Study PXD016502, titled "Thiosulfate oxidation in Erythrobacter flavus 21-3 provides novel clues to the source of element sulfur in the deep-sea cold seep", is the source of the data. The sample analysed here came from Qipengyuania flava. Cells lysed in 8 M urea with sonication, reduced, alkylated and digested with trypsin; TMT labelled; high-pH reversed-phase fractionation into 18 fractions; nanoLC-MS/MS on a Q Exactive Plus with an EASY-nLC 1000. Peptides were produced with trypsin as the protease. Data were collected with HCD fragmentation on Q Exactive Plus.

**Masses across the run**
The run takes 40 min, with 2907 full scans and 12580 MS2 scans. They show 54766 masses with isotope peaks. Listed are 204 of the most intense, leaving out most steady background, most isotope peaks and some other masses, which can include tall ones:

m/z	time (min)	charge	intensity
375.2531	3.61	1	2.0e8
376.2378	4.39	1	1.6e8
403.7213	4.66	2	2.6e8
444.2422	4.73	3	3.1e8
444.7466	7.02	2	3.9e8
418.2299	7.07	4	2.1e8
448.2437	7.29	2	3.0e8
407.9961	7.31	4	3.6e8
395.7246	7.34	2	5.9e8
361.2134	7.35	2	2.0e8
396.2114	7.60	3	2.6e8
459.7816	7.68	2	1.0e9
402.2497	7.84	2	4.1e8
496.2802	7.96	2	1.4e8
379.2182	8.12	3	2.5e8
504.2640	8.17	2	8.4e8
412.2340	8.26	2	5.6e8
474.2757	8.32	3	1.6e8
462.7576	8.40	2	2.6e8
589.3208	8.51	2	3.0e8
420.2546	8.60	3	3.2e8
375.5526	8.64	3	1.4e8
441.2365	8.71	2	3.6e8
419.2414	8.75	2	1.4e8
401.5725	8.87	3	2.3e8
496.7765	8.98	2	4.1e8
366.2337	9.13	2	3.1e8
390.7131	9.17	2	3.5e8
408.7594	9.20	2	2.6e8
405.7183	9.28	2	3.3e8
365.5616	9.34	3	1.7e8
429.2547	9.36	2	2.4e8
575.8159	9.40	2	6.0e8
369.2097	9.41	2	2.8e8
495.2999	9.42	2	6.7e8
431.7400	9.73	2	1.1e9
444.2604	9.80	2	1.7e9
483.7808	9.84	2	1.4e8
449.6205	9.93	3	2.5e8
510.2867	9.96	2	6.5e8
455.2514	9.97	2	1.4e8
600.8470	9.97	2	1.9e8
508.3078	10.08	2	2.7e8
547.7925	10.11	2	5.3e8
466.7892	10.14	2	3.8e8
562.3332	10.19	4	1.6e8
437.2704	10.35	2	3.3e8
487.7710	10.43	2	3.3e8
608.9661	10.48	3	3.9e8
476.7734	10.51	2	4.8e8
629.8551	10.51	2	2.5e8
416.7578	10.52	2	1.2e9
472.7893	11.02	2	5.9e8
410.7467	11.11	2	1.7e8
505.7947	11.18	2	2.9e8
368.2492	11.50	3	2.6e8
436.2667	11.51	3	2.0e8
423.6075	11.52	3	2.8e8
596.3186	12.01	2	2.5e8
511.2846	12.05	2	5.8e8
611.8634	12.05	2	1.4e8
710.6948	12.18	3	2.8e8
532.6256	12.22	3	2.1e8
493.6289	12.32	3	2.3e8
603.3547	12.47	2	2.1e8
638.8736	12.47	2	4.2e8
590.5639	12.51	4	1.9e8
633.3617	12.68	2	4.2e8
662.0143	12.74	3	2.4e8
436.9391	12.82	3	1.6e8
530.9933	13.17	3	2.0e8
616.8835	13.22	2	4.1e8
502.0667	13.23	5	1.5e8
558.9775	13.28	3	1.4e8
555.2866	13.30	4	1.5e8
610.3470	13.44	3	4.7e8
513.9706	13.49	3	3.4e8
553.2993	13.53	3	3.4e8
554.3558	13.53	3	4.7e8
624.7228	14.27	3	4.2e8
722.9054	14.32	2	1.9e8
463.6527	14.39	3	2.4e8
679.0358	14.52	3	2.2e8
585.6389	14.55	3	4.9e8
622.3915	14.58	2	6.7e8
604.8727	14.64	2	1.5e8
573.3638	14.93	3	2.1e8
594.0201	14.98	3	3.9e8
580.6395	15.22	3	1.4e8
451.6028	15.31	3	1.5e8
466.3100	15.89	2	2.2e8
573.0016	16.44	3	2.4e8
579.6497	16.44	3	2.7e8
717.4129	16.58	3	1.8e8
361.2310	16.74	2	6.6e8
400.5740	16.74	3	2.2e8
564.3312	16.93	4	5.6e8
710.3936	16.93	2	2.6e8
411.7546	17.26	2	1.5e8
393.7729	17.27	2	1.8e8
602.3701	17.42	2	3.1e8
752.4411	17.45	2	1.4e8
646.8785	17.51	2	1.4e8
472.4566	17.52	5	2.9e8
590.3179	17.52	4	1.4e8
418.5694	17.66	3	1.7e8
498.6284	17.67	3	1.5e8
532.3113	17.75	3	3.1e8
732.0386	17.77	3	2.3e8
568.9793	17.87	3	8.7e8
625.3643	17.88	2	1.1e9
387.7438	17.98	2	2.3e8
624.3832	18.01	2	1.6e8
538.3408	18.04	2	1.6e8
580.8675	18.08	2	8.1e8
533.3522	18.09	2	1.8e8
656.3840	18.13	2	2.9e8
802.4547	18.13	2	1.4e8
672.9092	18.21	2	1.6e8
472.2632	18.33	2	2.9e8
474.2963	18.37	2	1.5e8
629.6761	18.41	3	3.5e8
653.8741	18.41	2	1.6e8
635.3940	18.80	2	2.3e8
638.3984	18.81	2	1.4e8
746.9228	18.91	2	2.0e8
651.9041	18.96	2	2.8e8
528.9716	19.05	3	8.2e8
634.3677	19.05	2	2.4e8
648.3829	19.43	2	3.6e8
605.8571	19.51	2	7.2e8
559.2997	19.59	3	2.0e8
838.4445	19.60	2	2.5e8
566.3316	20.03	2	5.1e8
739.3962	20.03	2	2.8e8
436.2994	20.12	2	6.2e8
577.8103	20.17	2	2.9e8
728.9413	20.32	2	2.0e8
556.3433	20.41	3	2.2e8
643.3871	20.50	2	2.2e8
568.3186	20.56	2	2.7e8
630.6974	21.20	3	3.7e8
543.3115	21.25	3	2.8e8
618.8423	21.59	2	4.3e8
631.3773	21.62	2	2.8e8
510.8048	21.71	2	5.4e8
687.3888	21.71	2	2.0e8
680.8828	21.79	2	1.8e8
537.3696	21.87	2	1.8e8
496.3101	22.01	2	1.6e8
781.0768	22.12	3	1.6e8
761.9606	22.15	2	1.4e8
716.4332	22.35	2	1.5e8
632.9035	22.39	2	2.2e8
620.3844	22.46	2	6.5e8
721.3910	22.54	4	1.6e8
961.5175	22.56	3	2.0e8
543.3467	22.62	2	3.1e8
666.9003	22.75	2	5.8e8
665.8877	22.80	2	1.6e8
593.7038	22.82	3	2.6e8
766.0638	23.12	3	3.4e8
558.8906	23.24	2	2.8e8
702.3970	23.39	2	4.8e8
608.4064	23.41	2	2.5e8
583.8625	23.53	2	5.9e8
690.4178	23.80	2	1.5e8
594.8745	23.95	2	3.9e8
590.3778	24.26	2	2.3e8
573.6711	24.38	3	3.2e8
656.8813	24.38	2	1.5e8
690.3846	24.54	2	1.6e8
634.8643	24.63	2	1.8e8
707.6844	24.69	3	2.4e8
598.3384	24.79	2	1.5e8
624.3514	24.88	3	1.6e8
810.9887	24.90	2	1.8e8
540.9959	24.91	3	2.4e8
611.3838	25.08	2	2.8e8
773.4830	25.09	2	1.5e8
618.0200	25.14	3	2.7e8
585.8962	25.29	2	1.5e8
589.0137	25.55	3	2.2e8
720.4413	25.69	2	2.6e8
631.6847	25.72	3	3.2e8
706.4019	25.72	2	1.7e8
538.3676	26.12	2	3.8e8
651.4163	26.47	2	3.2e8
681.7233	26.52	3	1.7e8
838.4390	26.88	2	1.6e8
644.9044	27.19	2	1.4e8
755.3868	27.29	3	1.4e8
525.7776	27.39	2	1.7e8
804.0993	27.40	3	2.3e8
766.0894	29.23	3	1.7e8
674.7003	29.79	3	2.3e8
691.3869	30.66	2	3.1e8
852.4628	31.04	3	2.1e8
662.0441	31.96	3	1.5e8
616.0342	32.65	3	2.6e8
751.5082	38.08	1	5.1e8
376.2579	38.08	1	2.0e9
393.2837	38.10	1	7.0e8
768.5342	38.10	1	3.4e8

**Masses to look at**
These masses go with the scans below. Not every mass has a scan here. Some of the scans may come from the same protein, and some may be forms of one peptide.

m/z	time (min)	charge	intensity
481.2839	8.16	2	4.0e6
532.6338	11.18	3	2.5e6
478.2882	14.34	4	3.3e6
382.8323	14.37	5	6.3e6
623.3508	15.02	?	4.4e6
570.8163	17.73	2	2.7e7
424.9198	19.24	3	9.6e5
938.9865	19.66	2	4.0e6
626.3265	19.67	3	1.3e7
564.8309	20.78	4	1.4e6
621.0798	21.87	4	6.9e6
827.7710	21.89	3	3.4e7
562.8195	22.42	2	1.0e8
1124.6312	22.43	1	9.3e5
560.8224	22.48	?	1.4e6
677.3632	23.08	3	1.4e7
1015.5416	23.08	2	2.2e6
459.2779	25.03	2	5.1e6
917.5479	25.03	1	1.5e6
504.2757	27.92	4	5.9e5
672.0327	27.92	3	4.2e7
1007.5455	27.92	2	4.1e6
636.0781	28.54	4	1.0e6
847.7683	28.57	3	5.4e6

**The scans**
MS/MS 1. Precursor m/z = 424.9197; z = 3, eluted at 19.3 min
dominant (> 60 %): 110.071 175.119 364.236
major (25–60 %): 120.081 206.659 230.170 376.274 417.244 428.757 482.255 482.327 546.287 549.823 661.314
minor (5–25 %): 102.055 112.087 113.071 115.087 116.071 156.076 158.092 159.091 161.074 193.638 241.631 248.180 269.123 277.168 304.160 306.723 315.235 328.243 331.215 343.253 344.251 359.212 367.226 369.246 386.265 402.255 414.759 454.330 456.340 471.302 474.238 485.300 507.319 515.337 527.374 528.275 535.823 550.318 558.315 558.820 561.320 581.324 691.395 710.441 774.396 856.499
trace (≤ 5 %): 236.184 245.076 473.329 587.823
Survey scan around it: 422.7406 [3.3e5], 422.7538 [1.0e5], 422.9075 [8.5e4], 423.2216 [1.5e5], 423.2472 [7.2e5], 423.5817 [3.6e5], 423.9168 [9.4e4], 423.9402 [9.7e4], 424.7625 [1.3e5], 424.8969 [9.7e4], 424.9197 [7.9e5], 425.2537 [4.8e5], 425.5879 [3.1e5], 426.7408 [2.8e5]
Matches:
1. [+229.1629]-RILDELER - 99%
Source protein: Phytoene dehydrogenase (crtI, A0A3T1CGB9, Qipengyuania flava)
Annotated peaks: 175.12 is y1; 364.24 is b4^2; 428.76 is b5^2; 230.17 is whole tag; 546.29 is y4; 482.33 is b2-NH3; 661.31 is y5; 417.24 is y3; 549.82 is b7^2; 102.06 is immonium E; 158.09 is y1-NH3; 485.30 is b6^2; 304.16 is y2; 193.64 is b1^2; 112.09 is immonium R-NH3; 528.28 is y4-H2O; 710.44 is b4-NH3; 774.40 is y6; 856.50 is b5; 306.72 is b3^2; 245.08 is internal DE

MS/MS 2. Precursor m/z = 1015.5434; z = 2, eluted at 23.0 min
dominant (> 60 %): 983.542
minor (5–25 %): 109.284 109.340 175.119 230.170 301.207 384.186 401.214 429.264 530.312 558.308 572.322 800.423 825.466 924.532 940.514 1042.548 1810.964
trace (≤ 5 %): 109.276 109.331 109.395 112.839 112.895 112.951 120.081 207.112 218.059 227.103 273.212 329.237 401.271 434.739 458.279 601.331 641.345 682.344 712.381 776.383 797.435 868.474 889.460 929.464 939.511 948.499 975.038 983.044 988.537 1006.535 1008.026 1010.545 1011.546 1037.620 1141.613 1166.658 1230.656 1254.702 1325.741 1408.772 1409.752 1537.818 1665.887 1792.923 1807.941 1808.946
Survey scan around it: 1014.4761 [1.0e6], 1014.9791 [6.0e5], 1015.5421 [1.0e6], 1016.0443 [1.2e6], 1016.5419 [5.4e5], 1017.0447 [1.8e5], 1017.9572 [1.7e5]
Matches:
1. [+229.1629]-AQEM[+15.9949]ALVIEAQSLPER - 99%
Source protein: Small ribosomal subunit protein uS4 (rpsD, A0A222EZU8, Qipengyuania flava)
Annotated peaks: 983.54 is parent-CH4SO^2; 230.17 is whole tag; 175.12 is y1; 301.21 is b1; 558.31 is b3; 429.26 is b2; 800.42 is y7; 384.19 is y3-NH3; 401.21 is y3; 924.53 is b7-CH4SO; 1042.55 is y9; 530.31 is a3; 825.47 is b6-CH4SO; 1325.74 is y12; 1141.61 is y10; 712.38 is b5-CH4SO; 1408.77 is y13-CH4SO; 1254.70 is y11; 273.21 is a1; 929.46 is y8; 988.54 is b7; 401.27 is a2; 1006.54 is parent-H2O^2; 641.35 is b4-CH4SO; 1166.66 is b9-CH4SO; 776.38 is b5; 1537.82 is y14-CH4SO; 889.46 is b6; 1230.66 is b9; 601.33 is y5; 1037.62 is b8-CH4SO; 1665.89 is y15-CH4SO

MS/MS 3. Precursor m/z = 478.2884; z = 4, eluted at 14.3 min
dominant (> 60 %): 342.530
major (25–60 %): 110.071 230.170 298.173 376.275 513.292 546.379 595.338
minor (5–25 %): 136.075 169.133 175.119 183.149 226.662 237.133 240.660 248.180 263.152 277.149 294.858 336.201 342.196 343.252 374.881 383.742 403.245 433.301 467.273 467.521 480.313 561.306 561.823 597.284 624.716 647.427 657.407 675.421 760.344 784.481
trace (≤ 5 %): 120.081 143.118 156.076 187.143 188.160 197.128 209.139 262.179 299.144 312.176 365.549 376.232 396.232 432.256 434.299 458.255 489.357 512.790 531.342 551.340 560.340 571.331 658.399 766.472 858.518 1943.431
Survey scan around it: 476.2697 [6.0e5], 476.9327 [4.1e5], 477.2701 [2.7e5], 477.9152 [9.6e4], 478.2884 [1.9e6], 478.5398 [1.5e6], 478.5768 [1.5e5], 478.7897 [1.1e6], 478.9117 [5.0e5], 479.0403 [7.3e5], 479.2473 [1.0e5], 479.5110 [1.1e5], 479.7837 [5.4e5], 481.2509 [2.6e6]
Matches:
1. [+229.1629]-LHDPVVHVHTLGK[+229.1629] - 99%
Source protein: Phytoene dehydrogenase (crtI, A0A3T1CGB9, Qipengyuania flava)
Annotated peaks: 110.07 is immonium H; 230.17 is whole tag; 376.28 is y1; 546.38 is y3; 595.34 is b3; 298.17 is b3^2; 433.30 is y2; 240.66 is b2^2; 343.25 is b1; 647.43 is y4; 784.48 is y5; 336.20 is internal VVH; 480.31 is b2; 383.74 is y5-H2O^2; 658.40 is y10^2; 560.34 is y8^2; 766.47 is y5-H2O; 551.34 is y8-H2O^2; 396.23 is b5^2

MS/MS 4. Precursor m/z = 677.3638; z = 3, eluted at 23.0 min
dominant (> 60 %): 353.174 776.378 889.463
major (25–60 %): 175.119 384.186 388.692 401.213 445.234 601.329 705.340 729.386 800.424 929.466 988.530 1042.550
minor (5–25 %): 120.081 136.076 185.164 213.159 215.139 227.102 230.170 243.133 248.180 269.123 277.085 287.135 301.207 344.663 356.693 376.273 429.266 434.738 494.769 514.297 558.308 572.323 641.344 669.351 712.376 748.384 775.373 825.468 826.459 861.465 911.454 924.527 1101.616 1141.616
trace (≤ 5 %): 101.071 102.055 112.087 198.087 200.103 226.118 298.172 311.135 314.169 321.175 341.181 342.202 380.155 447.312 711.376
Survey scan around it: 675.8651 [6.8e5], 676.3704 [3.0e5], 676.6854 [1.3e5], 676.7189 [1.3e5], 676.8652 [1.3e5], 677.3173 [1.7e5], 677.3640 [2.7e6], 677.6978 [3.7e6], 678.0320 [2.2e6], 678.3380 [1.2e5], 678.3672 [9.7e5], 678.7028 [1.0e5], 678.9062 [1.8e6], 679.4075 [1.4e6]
The same neutral mass as scan 2, in a different charge state and at about the same time. Shared peaks include scan 2's b7, y1, y3, y5, y7, y8, y9 and y10.
Matches:
1. [+229.1629]-AQEM[+15.9949]ALVIEAQSLPER - 99%
Source protein: Small ribosomal subunit protein uS4 (rpsD, A0A222EZU8, Qipengyuania flava)
Annotated peaks: 776.38 is b5; 889.46 is b6; 401.21 is y3; 1042.55 is y9; 800.42 is y7; 929.47 is y8; 175.12 is y1; 988.53 is b7; 601.33 is y5; 729.39 is y6; 384.19 is y3-NH3; 705.34 is b4; 712.38 is b5-CH4SO; 1141.62 is y10; 558.31 is b3; 514.30 is y4; 825.47 is b6-CH4SO; 243.13 is internal IE; 429.27 is b2; 230.17 is whole tag; 185.16 is internal LV-CO; 215.14 is internal IE-CO; 924.53 is b7-CH4SO; 748.38 is a5; 641.34 is b4-CH4SO; 213.16 is internal LV; 227.10 is internal PE; 861.47 is a6; 277.09 is internal EM[+15.9949]; 911.45 is y8-H2O; 1101.62 is b8; 301.21 is b1; 287.14 is y2-NH3; 200.10 is internal AQ; 711.38 is y6-H2O; 314.17 is internal IEA; 342.20 is internal VIE; 102.06 is immonium E; 101.07 is immonium Q; 112.09 is immonium R-NH3

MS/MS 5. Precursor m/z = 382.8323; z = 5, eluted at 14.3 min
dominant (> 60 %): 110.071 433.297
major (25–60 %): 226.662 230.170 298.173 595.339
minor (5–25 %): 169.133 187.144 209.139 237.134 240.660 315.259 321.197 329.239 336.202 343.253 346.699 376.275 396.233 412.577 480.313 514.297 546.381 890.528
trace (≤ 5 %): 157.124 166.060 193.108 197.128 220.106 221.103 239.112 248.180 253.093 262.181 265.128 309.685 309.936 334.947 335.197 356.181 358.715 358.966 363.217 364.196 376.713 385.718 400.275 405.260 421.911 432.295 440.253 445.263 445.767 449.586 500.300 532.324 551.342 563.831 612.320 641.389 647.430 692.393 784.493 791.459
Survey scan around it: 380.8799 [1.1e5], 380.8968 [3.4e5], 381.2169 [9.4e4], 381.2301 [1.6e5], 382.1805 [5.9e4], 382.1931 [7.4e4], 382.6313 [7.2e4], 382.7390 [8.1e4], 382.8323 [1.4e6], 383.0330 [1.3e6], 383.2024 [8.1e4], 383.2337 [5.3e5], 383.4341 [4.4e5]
Same neutral mass as scan 3, at another charge and at about the same time. Recurring here: that scan's b3, b3^2, b5^2, y1, y2, y3, y4 and y5.
Matches:
1. [+229.1629]-LHDPVVHVHTLGK[+229.1629] - 99%
Source protein: Phytoene dehydrogenase (crtI, A0A3T1CGB9, Qipengyuania flava)
Annotated peaks: 110.07 is immonium H; 433.30 is y2; 298.17 is b3^2; 595.34 is b3; 230.17 is whole tag; 240.66 is b2^2; 343.25 is b1; 376.28 is y1; 237.13 is internal VH; 514.30 is b7^2; 346.70 is b4^2; 396.23 is b5^2; 169.13 is internal PV-CO; 890.53 is b6; 546.38 is y3; 209.14 is internal VH-CO; 480.31 is b2; 315.26 is a1; 336.20 is internal VVH; 197.13 is internal PV; 647.43 is y4; 563.83 is b8^2; 532.32 is internal PVVHV; 445.77 is b6^2; 791.46 is b5; 784.49 is y5; 239.11 is internal HT; 421.91 is b9^3; 551.34 is y8-H2O^2; 253.09 is internal HD; 692.39 is b4; 221.10 is internal HT-H2O

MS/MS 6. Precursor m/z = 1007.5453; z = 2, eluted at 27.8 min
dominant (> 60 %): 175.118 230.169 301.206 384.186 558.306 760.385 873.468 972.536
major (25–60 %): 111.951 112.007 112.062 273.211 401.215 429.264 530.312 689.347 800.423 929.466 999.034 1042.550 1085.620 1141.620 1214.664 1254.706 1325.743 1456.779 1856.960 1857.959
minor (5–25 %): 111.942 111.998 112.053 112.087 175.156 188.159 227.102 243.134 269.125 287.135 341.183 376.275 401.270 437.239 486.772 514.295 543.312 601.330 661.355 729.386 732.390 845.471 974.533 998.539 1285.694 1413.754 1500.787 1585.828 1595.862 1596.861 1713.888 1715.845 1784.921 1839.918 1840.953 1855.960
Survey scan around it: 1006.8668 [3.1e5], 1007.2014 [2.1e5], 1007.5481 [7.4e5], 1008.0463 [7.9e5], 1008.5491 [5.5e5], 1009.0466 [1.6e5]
Relative to scan 4, this peptide measures about 15.99 Da lighter. The peaks in common include scan 4's y3, y4, y5, y6, y7, y8, y9 and y10. Shifted by that mass: that scan's b4 to 689.35, b5 to 760.39, b6 to 873.47, b7 to 972.54, b8 to 1085.62.
Matches:
1. [+229.1629]-AQEMALVIEAQSLPER - 99%
Source protein: Small ribosomal subunit protein uS4 (rpsD, A0A222EZU8, Qipengyuania flava)
Annotated peaks: 230.17 is whole tag; 558.31 is b3; 972.54 is b7; 873.47 is b6; 760.39 is b5; 175.12 is y1; 301.21 is b1; 384.19 is y3-NH3; 800.42 is y7; 689.35 is b4; 429.26 is b2; 401.22 is y3; 1042.55 is y9; 999.03 is parent-NH3^2; 1141.62 is y10; 1325.74 is y12; 1254.71 is y11; 1456.78 is y13; 273.21 is a1; 929.47 is y8; 1085.62 is b8; 530.31 is a3; 1214.66 is b9; 1585.83 is y14; 998.54 is parent-H2O^2; 1713.89 is y15; 514.30 is y4; 601.33 is y5; 401.27 is a2; 227.10 is internal PE; 1285.69 is b10; 661.36 is a4; 1596.86 is b13-H2O+i; 729.39 is y6; 1413.75 is b11; 243.13 is internal IE; 1595.86 is b13-H2O; 287.14 is y2-NH3; 845.47 is a6; 1500.79 is b12; 112.09 is immonium R-NH3; 732.39 is a5

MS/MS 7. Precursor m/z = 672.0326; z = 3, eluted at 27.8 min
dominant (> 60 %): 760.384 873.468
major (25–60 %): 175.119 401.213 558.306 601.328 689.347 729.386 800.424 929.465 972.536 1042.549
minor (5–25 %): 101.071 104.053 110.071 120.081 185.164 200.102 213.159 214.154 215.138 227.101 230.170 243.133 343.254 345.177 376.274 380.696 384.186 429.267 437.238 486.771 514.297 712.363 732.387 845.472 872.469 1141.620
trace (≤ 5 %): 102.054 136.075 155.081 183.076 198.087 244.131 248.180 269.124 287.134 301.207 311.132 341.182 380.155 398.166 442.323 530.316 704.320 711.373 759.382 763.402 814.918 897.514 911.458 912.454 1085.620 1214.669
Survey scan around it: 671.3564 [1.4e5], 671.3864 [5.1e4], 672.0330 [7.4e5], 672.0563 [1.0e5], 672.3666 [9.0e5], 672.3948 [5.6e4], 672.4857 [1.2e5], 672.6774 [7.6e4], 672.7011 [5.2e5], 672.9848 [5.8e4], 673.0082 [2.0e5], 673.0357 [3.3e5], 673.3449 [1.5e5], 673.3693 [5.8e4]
The same neutral mass as scan 6, in a different charge state and at about the same time. Recurring here: that scan's y3, y4, y5, y6, y7, y8, y9 and y10.
Matches:
1. [+229.1629]-AQEMALVIEAQSLPER - 99%
Source protein: Small ribosomal subunit protein uS4 (rpsD, A0A222EZU8, Qipengyuania flava)
Annotated peaks: 760.38 is b5; 873.47 is b6; 401.21 is y3; 972.54 is b7; 800.42 is y7; 929.47 is y8; 689.35 is b4; 558.31 is b3; 1042.55 is y9; 601.33 is y5; 729.39 is y6; 175.12 is y1; 384.19 is y3-NH3; 514.30 is y4; 243.13 is internal IE; 230.17 is whole tag; 104.05 is immonium M; 1141.62 is y10; 185.16 is internal LV-CO; 215.14 is internal IE-CO; 213.16 is internal LV; 845.47 is a6; 712.36 is y6-NH3; 227.10 is internal PE; 101.07 is immonium Q; 732.39 is a5; 200.10 is internal AQ; 429.27 is b2; 912.45 is y8-H2O+i; 911.46 is y8-H2O; 1085.62 is b8; 287.13 is y2-NH3; 102.05 is immonium E; 711.37 is y6-H2O; 301.21 is b1; 530.32 is a3; 1214.67 is b9

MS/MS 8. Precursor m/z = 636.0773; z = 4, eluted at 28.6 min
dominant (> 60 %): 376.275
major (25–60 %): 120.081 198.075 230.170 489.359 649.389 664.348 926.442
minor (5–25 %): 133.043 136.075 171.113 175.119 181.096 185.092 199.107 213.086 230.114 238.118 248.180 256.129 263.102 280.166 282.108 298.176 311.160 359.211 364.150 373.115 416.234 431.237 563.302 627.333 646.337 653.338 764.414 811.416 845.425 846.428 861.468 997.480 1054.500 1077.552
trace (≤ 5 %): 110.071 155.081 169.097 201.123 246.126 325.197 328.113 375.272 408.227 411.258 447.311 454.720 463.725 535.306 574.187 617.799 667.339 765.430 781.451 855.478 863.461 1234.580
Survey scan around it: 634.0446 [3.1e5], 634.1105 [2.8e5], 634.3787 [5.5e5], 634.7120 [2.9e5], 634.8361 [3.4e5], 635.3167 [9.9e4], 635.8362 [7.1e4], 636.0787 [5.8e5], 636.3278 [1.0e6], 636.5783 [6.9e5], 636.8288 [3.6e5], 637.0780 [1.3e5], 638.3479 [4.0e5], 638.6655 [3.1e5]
Matches:
1. [+229.1629]-EGFTFDAGPTVITDPDC[+57.0215]LK[+229.1629] - 99%
Source protein: Phytoene dehydrogenase (crtI, A0A3T1CGB9, Qipengyuania flava)
Annotated peaks: 376.28 is y1; 120.08 is immonium F; 489.36 is y2; 230.17 is whole tag; 926.44 is b6; 664.35 is b4; 649.39 is y3; 1054.50 is b8; 861.47 is y5; 213.09 is internal DP; 563.30 is b3; 997.48 is b7; 431.24 is y5^2; 238.12 is internal GPT-H2O; 181.10 is internal PT-H2O; 133.04 is immonium C(cam); 646.34 is b4-H2O; 263.10 is internal FD; 199.11 is internal PT; 764.41 is y4; 298.18 is internal PTV; 811.42 is b5; 280.17 is internal PTV-H2O; 627.33 is internal PTVITD; 185.09 is internal DP-CO; 256.13 is internal GPT; 373.12 is internal PDC[+57.0215]; 416.23 is b2; 171.11 is internal PT-CO; 364.15 is internal TFD; 359.21 is b1; 155.08 is internal GP; 328.11 is internal DPD; 535.31 is a3; 411.26 is internal PTVI; 325.20 is y3^2; 201.12 is internal TV; 1234.58 is b10-H2O

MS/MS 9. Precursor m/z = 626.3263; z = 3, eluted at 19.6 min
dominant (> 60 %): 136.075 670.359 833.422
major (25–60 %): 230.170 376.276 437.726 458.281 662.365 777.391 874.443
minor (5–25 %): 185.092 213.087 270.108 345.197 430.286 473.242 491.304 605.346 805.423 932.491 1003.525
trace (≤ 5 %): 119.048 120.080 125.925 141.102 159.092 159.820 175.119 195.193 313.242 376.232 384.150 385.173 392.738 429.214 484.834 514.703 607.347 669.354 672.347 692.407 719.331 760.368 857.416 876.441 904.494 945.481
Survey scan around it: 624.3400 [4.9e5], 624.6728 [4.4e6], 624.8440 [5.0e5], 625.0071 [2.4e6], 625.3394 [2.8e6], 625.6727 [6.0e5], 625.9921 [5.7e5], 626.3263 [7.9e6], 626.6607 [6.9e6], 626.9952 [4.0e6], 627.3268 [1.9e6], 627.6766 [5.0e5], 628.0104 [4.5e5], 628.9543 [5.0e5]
Matches:
1. [+229.1629]-DIPDYVAPDGNDK[+229.1629] - 99%
Source protein: Small ribosomal subunit protein uS4 (rpsD, A0A222EZU8, Qipengyuania flava)
Annotated peaks: 670.36 is b4; 833.42 is b5; 136.08 is immonium Y; 874.44 is y6; 376.28 is y1; 458.28 is b2; 662.37 is y4; 230.17 is whole tag; 777.39 is y5; 437.73 is y6^2; 345.20 is b1; 932.49 is b6; 491.30 is y2; 213.09 is internal PD; 1003.53 is b7; 473.24 is y7^2; 805.42 is a5; 430.29 is a2; 185.09 is internal PD-CO; 605.35 is y3; 270.11 is internal PDG; 945.48 is y7; 904.49 is a6; 857.42 is y6-NH3; 760.37 is y5-NH3; 429.21 is y6-NH3^2; 384.15 is internal PDGN

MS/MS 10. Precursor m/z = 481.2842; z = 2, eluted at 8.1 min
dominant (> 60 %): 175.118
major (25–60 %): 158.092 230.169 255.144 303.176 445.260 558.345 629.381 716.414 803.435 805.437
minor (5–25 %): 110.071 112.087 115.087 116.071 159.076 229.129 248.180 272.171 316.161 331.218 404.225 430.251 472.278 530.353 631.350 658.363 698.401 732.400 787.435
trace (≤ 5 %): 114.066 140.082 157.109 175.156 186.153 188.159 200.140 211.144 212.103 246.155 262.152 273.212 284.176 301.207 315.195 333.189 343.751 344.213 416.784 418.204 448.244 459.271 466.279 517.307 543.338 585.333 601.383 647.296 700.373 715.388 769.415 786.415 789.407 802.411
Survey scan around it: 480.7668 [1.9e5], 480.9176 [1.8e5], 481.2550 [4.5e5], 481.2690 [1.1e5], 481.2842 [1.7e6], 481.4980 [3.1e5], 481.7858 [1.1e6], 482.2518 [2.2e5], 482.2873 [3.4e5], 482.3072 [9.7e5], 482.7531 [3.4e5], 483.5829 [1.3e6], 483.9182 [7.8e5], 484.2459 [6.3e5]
Matches:
1. [+229.1629]-TNIASAR - 99%
Source protein: Small ribosomal subunit protein uS4 (rpsD, A0A222EZU8, Qipengyuania flava)
Annotated peaks: 175.12 is y1; 230.17 is whole tag; 158.09 is y1-NH3; 558.35 is b3; 629.38 is b4; 716.41 is b5; 445.26 is b2; 112.09 is immonium R-NH3; 530.35 is a3; 631.35 is y6; 472.28 is parent-H2O^2; 331.22 is b1; 698.40 is b5-H2O; 229.13 is y2-NH3; 316.16 is y3-NH3; 404.23 is y4; 159.08 is internal AS; 517.31 is y5; 157.11 is y1-H2O; 333.19 is y3; 601.38 is a4; 246.16 is y2

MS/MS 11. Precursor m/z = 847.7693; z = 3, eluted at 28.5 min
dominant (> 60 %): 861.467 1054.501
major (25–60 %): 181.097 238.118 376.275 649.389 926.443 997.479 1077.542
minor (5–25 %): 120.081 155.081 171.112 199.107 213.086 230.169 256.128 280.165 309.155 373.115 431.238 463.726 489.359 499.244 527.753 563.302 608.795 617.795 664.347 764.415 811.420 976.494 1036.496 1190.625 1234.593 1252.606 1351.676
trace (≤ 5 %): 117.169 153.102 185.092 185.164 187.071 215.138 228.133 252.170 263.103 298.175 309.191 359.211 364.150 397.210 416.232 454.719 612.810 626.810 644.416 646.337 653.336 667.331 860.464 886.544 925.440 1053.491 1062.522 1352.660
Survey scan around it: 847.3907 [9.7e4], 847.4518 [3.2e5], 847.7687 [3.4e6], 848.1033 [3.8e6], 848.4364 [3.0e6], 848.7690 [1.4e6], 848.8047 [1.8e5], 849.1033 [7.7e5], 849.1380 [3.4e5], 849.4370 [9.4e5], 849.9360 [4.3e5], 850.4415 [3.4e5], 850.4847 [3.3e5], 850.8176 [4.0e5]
The same neutral mass as scan 8, in a different charge state and at about the same time. Shared peaks include scan 8's b7, b8, y1, y2, y3, y4, y5 and y5^2.
Matches:
1. [+229.1629]-EGFTFDAGPTVITDPDC[+57.0215]LK[+229.1629] - 99%
Source protein: Phytoene dehydrogenase (crtI, A0A3T1CGB9, Qipengyuania flava)
Annotated peaks: 861.47 is y5; 1054.50 is b8; 926.44 is b6; 997.48 is b7; 376.28 is y1; 238.12 is internal GPT-H2O; 181.10 is internal PT-H2O; 649.39 is y3; 1077.54 is y7; 431.24 is y5^2; 976.49 is y6; 230.17 is whole tag; 664.35 is b4; 1190.63 is y8; 1234.59 is b10-H2O; 489.36 is y2; 764.42 is y4; 563.30 is b3; 171.11 is internal PT-CO; 811.42 is b5; 1252.61 is b10; 213.09 is internal DP; 199.11 is internal PT; 120.08 is immonium F; 373.12 is internal PDC[+57.0215]; 1036.50 is b8-H2O; 280.17 is internal PTV-H2O; 155.08 is internal GP; 256.13 is internal GPT; 1351.68 is b11; 298.18 is internal PTV; 263.10 is internal FD; 185.09 is internal DP-CO; 359.21 is b1; 646.34 is b4-H2O; 215.14 is internal IT; 364.15 is internal TFD; 416.23 is b2; 187.07 is internal DA

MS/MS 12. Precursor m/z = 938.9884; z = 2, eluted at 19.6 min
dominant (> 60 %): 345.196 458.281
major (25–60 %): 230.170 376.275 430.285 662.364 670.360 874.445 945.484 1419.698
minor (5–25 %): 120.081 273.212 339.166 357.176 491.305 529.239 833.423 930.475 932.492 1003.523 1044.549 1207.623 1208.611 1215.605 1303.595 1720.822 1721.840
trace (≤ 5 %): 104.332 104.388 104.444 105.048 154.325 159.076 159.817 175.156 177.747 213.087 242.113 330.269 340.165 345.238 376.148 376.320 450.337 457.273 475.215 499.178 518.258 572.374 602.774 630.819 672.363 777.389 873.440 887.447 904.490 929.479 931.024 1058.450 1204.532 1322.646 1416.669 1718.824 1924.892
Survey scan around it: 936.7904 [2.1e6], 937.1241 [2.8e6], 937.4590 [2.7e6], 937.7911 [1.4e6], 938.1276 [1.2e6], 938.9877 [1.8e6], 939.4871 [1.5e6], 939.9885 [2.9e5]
Same neutral mass as scan 9, at another charge and at about the same time. Shared peaks include scan 9's b6, b7, y1, y2, y4, y5, y6 and y7.
Matches:
1. [+229.1629]-DIPDYVAPDGNDK[+229.1629] - 99%
Source protein: Small ribosomal subunit protein uS4 (rpsD, A0A222EZU8, Qipengyuania flava)
Annotated peaks: 345.20 is b1; 458.28 is b2; 662.36 is y4; 376.28 is y1; 670.36 is b4; 230.17 is whole tag; 874.45 is y6; 430.29 is a2; 945.48 is y7; 1419.70 is y11; 932.49 is b6; 833.42 is b5; 1003.52 is b7; 1207.62 is y9; 1215.61 is b9; 1044.55 is y8; 491.31 is y2; 930.48 is parent-NH3^2; 376.15 is internal PDY; 213.09 is internal PD; 499.18 is internal PDGND; 1322.65 is y10; 904.49 is a6; 777.39 is y5; 475.22 is internal PDYV

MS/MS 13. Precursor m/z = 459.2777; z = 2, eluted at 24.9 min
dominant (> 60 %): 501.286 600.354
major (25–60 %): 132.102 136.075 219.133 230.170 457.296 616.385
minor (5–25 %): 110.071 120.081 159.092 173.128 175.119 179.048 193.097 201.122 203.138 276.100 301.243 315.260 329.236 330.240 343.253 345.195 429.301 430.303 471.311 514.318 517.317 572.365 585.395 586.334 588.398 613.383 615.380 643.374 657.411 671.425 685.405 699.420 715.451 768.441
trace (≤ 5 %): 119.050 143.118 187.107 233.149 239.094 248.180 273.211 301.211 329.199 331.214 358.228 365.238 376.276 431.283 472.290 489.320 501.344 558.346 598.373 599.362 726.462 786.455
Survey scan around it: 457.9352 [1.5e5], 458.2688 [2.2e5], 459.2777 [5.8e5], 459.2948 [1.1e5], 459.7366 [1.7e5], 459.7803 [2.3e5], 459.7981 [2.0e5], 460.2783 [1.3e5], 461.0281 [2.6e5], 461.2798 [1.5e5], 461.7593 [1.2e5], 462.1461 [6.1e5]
Matches:
1. [+229.1629]-VGDVVSL - 95%
Source protein: Small ribosomal subunit protein uS4 (rpsD, A0A222EZU8, Qipengyuania flava)
Annotated peaks: 501.29 is b3; 600.35 is b4; 230.17 is whole tag; 219.13 is y2; 132.10 is y1; 699.42 is b5; 329.24 is b1; 671.43 is a5; 301.24 is a1; 201.12 is y2-H2O; 768.44 is b6-H2O; 786.46 is b6

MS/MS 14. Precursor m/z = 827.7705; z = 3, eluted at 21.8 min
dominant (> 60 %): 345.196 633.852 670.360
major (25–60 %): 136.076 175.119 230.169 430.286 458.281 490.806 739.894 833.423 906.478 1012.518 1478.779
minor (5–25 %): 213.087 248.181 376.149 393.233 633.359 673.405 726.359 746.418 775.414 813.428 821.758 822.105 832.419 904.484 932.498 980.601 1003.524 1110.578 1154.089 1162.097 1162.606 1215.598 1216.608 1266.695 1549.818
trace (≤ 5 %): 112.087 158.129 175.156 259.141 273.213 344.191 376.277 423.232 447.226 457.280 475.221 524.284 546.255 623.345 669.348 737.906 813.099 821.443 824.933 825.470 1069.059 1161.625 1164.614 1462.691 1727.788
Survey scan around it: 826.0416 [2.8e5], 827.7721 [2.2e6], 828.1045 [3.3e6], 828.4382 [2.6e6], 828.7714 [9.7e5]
Compared with scan 12, this peptide measures about 604.33 Da heavier. Shared peaks include that scan's b1, b2, b4, b5, b6, b7 and b9. Shifted by that mass: that scan's y1 to 980.60 (y6 here), y4 to 1266.70 (y9 here), y6 to 1478.78 (y11 here), y7 to 1549.82 (y12 here).
Matches:
1. [+229.1629]-DIPDYVAPDGNDK[+229.1629]VTFTR - 99%
Source protein: Small ribosomal subunit protein uS4 (rpsD, A0A222EZU8, Qipengyuania flava)
Annotated peaks: 633.85 is y9^2; 345.20 is b1; 670.36 is b4; 458.28 is b2; 490.81 is y6^2; 833.42 is b5; 739.89 is y11^2; 230.17 is whole tag; 1012.52 is y16^2; 136.08 is immonium Y; 1478.78 is y11; 906.48 is y14^2; 175.12 is y1; 430.29 is a2; 1003.52 is b7; 932.50 is b6; 775.41 is y12^2; 376.15 is internal PDY; 822.11 is parent-NH3^3; 213.09 is internal PD; 1216.61 is b9+i; 1266.70 is y9; 1215.60 is b9; 980.60 is y6; 673.41 is internal DK[+229.1629]VT; 1154.09 is b17^2; 1549.82 is y12; 821.76 is parent-H2O^3; 546.26 is internal PDYVA; 524.28 is y4; 259.14 is y2-NH3; 475.22 is internal PDYV; 1069.06 is y17^2; 824.93 is y13^2; 112.09 is immonium R-NH3; 423.23 is y3; 623.35 is y5

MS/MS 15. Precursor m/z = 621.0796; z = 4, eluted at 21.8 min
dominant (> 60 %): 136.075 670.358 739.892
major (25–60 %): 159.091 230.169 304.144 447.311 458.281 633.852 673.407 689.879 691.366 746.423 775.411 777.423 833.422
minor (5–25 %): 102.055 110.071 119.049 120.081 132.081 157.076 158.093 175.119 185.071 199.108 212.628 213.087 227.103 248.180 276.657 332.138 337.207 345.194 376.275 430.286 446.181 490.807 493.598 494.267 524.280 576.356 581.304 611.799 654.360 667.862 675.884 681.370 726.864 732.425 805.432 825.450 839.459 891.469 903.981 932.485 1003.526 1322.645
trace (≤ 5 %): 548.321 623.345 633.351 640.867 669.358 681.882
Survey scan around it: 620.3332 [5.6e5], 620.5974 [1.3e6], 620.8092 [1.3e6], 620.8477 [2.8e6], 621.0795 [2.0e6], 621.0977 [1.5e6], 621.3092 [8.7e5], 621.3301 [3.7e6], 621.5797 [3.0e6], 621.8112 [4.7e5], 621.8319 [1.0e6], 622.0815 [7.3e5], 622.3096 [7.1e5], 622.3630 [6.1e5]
The same neutral mass as scan 14, in a different charge state and at about the same time. The peaks in common include scan 14's b7, y1, y4, y5, y6^2, y9^2, y11^2 and y12^2.
Matches:
1. [+229.1629]-DIPDYVAPDGNDK[+229.1629]VTFTR - 99%
Source protein: Small ribosomal subunit protein uS4 (rpsD, A0A222EZU8, Qipengyuania flava)
Annotated peaks: 670.36 is b4; 739.89 is y11^2; 136.08 is immonium Y; 833.42 is b5; 633.85 is y9^2; 673.41 is internal DK[+229.1629]VT; 775.41 is y12^2; 458.28 is b2; 691.37 is y10^2; 230.17 is whole tag; 175.12 is y1; 490.81 is y6^2; 120.08 is immonium F; 345.19 is b1; 932.49 is b6; 213.09 is internal PD; 805.43 is a5; 524.28 is y4; 493.60 is y11^3; 430.29 is a2; 1003.53 is b7; 158.09 is y1-NH3; 548.32 is y7^2; 623.35 is y5

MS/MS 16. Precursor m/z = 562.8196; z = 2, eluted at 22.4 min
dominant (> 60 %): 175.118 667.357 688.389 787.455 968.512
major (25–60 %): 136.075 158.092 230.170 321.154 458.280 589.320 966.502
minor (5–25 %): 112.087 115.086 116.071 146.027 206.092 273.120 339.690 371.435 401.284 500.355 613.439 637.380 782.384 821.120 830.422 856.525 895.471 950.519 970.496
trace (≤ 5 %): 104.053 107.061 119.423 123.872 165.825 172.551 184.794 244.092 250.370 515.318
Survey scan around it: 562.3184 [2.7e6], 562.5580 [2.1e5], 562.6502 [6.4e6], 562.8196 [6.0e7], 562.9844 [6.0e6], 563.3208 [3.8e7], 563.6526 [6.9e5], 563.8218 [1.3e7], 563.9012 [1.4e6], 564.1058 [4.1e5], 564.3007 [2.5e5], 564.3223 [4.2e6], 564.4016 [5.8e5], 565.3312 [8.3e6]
Matches:
1. [+229.1629]-LDMVVYR - 99%
Source protein: Small ribosomal subunit protein uS4 (rpsD, A0A222EZU8, Qipengyuania flava)
Annotated peaks: 175.12 is y1; 688.39 is b4; 667.36 is y5; 787.46 is b5; 458.28 is b2; 136.08 is immonium Y; 589.32 is b3; 230.17 is whole tag; 321.15 is y2-NH3; 158.09 is y1-NH3; 782.38 is y6; 950.52 is b6; 112.09 is immonium R-NH3; 104.05 is immonium M
Likely interfering peptide: [+229.1629]-AGAGGESANELVLLR, charge 3, m/z 562.65; its peaks: 401.28 is y3; 500.36 is y4; 613.44 is y5; 830.42 is b8; 856.53 is y7

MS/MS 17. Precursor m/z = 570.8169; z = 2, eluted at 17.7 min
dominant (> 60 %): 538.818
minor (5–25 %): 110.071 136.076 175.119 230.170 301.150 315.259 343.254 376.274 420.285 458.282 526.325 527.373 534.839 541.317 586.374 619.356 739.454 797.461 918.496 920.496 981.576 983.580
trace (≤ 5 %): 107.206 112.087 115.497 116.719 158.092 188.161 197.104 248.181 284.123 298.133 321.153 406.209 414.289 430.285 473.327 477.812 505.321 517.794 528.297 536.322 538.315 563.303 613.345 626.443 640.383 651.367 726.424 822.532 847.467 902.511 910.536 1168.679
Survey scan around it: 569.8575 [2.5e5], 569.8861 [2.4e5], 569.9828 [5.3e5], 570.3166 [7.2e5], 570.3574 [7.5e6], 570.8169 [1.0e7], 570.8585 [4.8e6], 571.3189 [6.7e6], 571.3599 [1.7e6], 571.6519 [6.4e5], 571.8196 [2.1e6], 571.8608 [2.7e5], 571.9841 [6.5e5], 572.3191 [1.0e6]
Matches:
1. [+229.1629]-LDM[+15.9949]VVYR - 95%
Source protein: Small ribosomal subunit protein uS4 (rpsD, A0A222EZU8, Qipengyuania flava)
Annotated peaks: 538.82 is parent-CH4SO^2; 230.17 is whole tag; 458.28 is b2; 175.12 is y1; 136.08 is immonium Y; 619.36 is y5-CH4SO; 343.25 is b1; 739.45 is b5-CH4SO; 315.26 is a1; 541.32 is b3-CH4SO; 640.38 is b4-CH4SO; 321.15 is y2-NH3; 430.29 is a2; 158.09 is y1-NH3; 112.09 is immonium R-NH3; 536.32 is y4

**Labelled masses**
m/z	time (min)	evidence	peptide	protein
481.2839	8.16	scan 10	[+229.1629]-TNIASAR	rpsD
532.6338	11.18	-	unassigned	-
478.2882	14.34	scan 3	[+229.1629]-LHDPVVHVHTLGK[+229.1629]	crtI
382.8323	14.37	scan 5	[+229.1629]-LHDPVVHVHTLGK[+229.1629]	crtI
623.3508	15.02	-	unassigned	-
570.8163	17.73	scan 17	[+229.1629]-LDM[+15.9949]VVYR	rpsD
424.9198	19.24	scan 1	[+229.1629]-RILDELER	crtI
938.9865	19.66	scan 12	[+229.1629]-DIPDYVAPDGNDK[+229.1629]	rpsD
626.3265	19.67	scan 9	[+229.1629]-DIPDYVAPDGNDK[+229.1629]	rpsD
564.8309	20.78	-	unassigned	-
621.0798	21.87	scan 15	[+229.1629]-DIPDYVAPDGNDK[+229.1629]VTFTR	rpsD
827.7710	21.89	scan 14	[+229.1629]-DIPDYVAPDGNDK[+229.1629]VTFTR	rpsD
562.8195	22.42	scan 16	[+229.1629]-LDMVVYR	rpsD
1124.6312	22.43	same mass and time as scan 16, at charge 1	[+229.1629]-LDMVVYR	rpsD
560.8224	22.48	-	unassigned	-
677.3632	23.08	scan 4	[+229.1629]-AQEM[+15.9949]ALVIEAQSLPER	rpsD
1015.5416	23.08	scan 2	[+229.1629]-AQEM[+15.9949]ALVIEAQSLPER	rpsD
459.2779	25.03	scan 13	[+229.1629]-VGDVVSL	rpsD
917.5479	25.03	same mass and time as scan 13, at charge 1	[+229.1629]-VGDVVSL	rpsD
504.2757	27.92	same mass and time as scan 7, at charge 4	[+229.1629]-AQEMALVIEAQSLPER	rpsD
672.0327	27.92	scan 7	[+229.1629]-AQEMALVIEAQSLPER	rpsD
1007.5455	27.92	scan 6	[+229.1629]-AQEMALVIEAQSLPER	rpsD
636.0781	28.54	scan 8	[+229.1629]-EGFTFDAGPTVITDPDC[+57.0215]LK[+229.1629]	crtI
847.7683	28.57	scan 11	[+229.1629]-EGFTFDAGPTVITDPDC[+57.0215]LK[+229.1629]	crtI

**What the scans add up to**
- Scans 1, 3, 5, 8 and 11: 3 peptides of Phytoene dehydrogenase (crtI, A0A3T1CGB9, Qipengyuania flava). These scans cover residues 69-87, 263-275 and 419-426 of its 516 residues.
- Scans 2, 4, 6, 7, 9, 10, 12, 13, 14, 15, 16 and 17: 6 peptides of Small ribosomal subunit protein uS4 (rpsD, A0A222EZU8, Qipengyuania flava). These scans cover residues 96-102, 128-134, 137-143 and 147-180 of its 204 residues.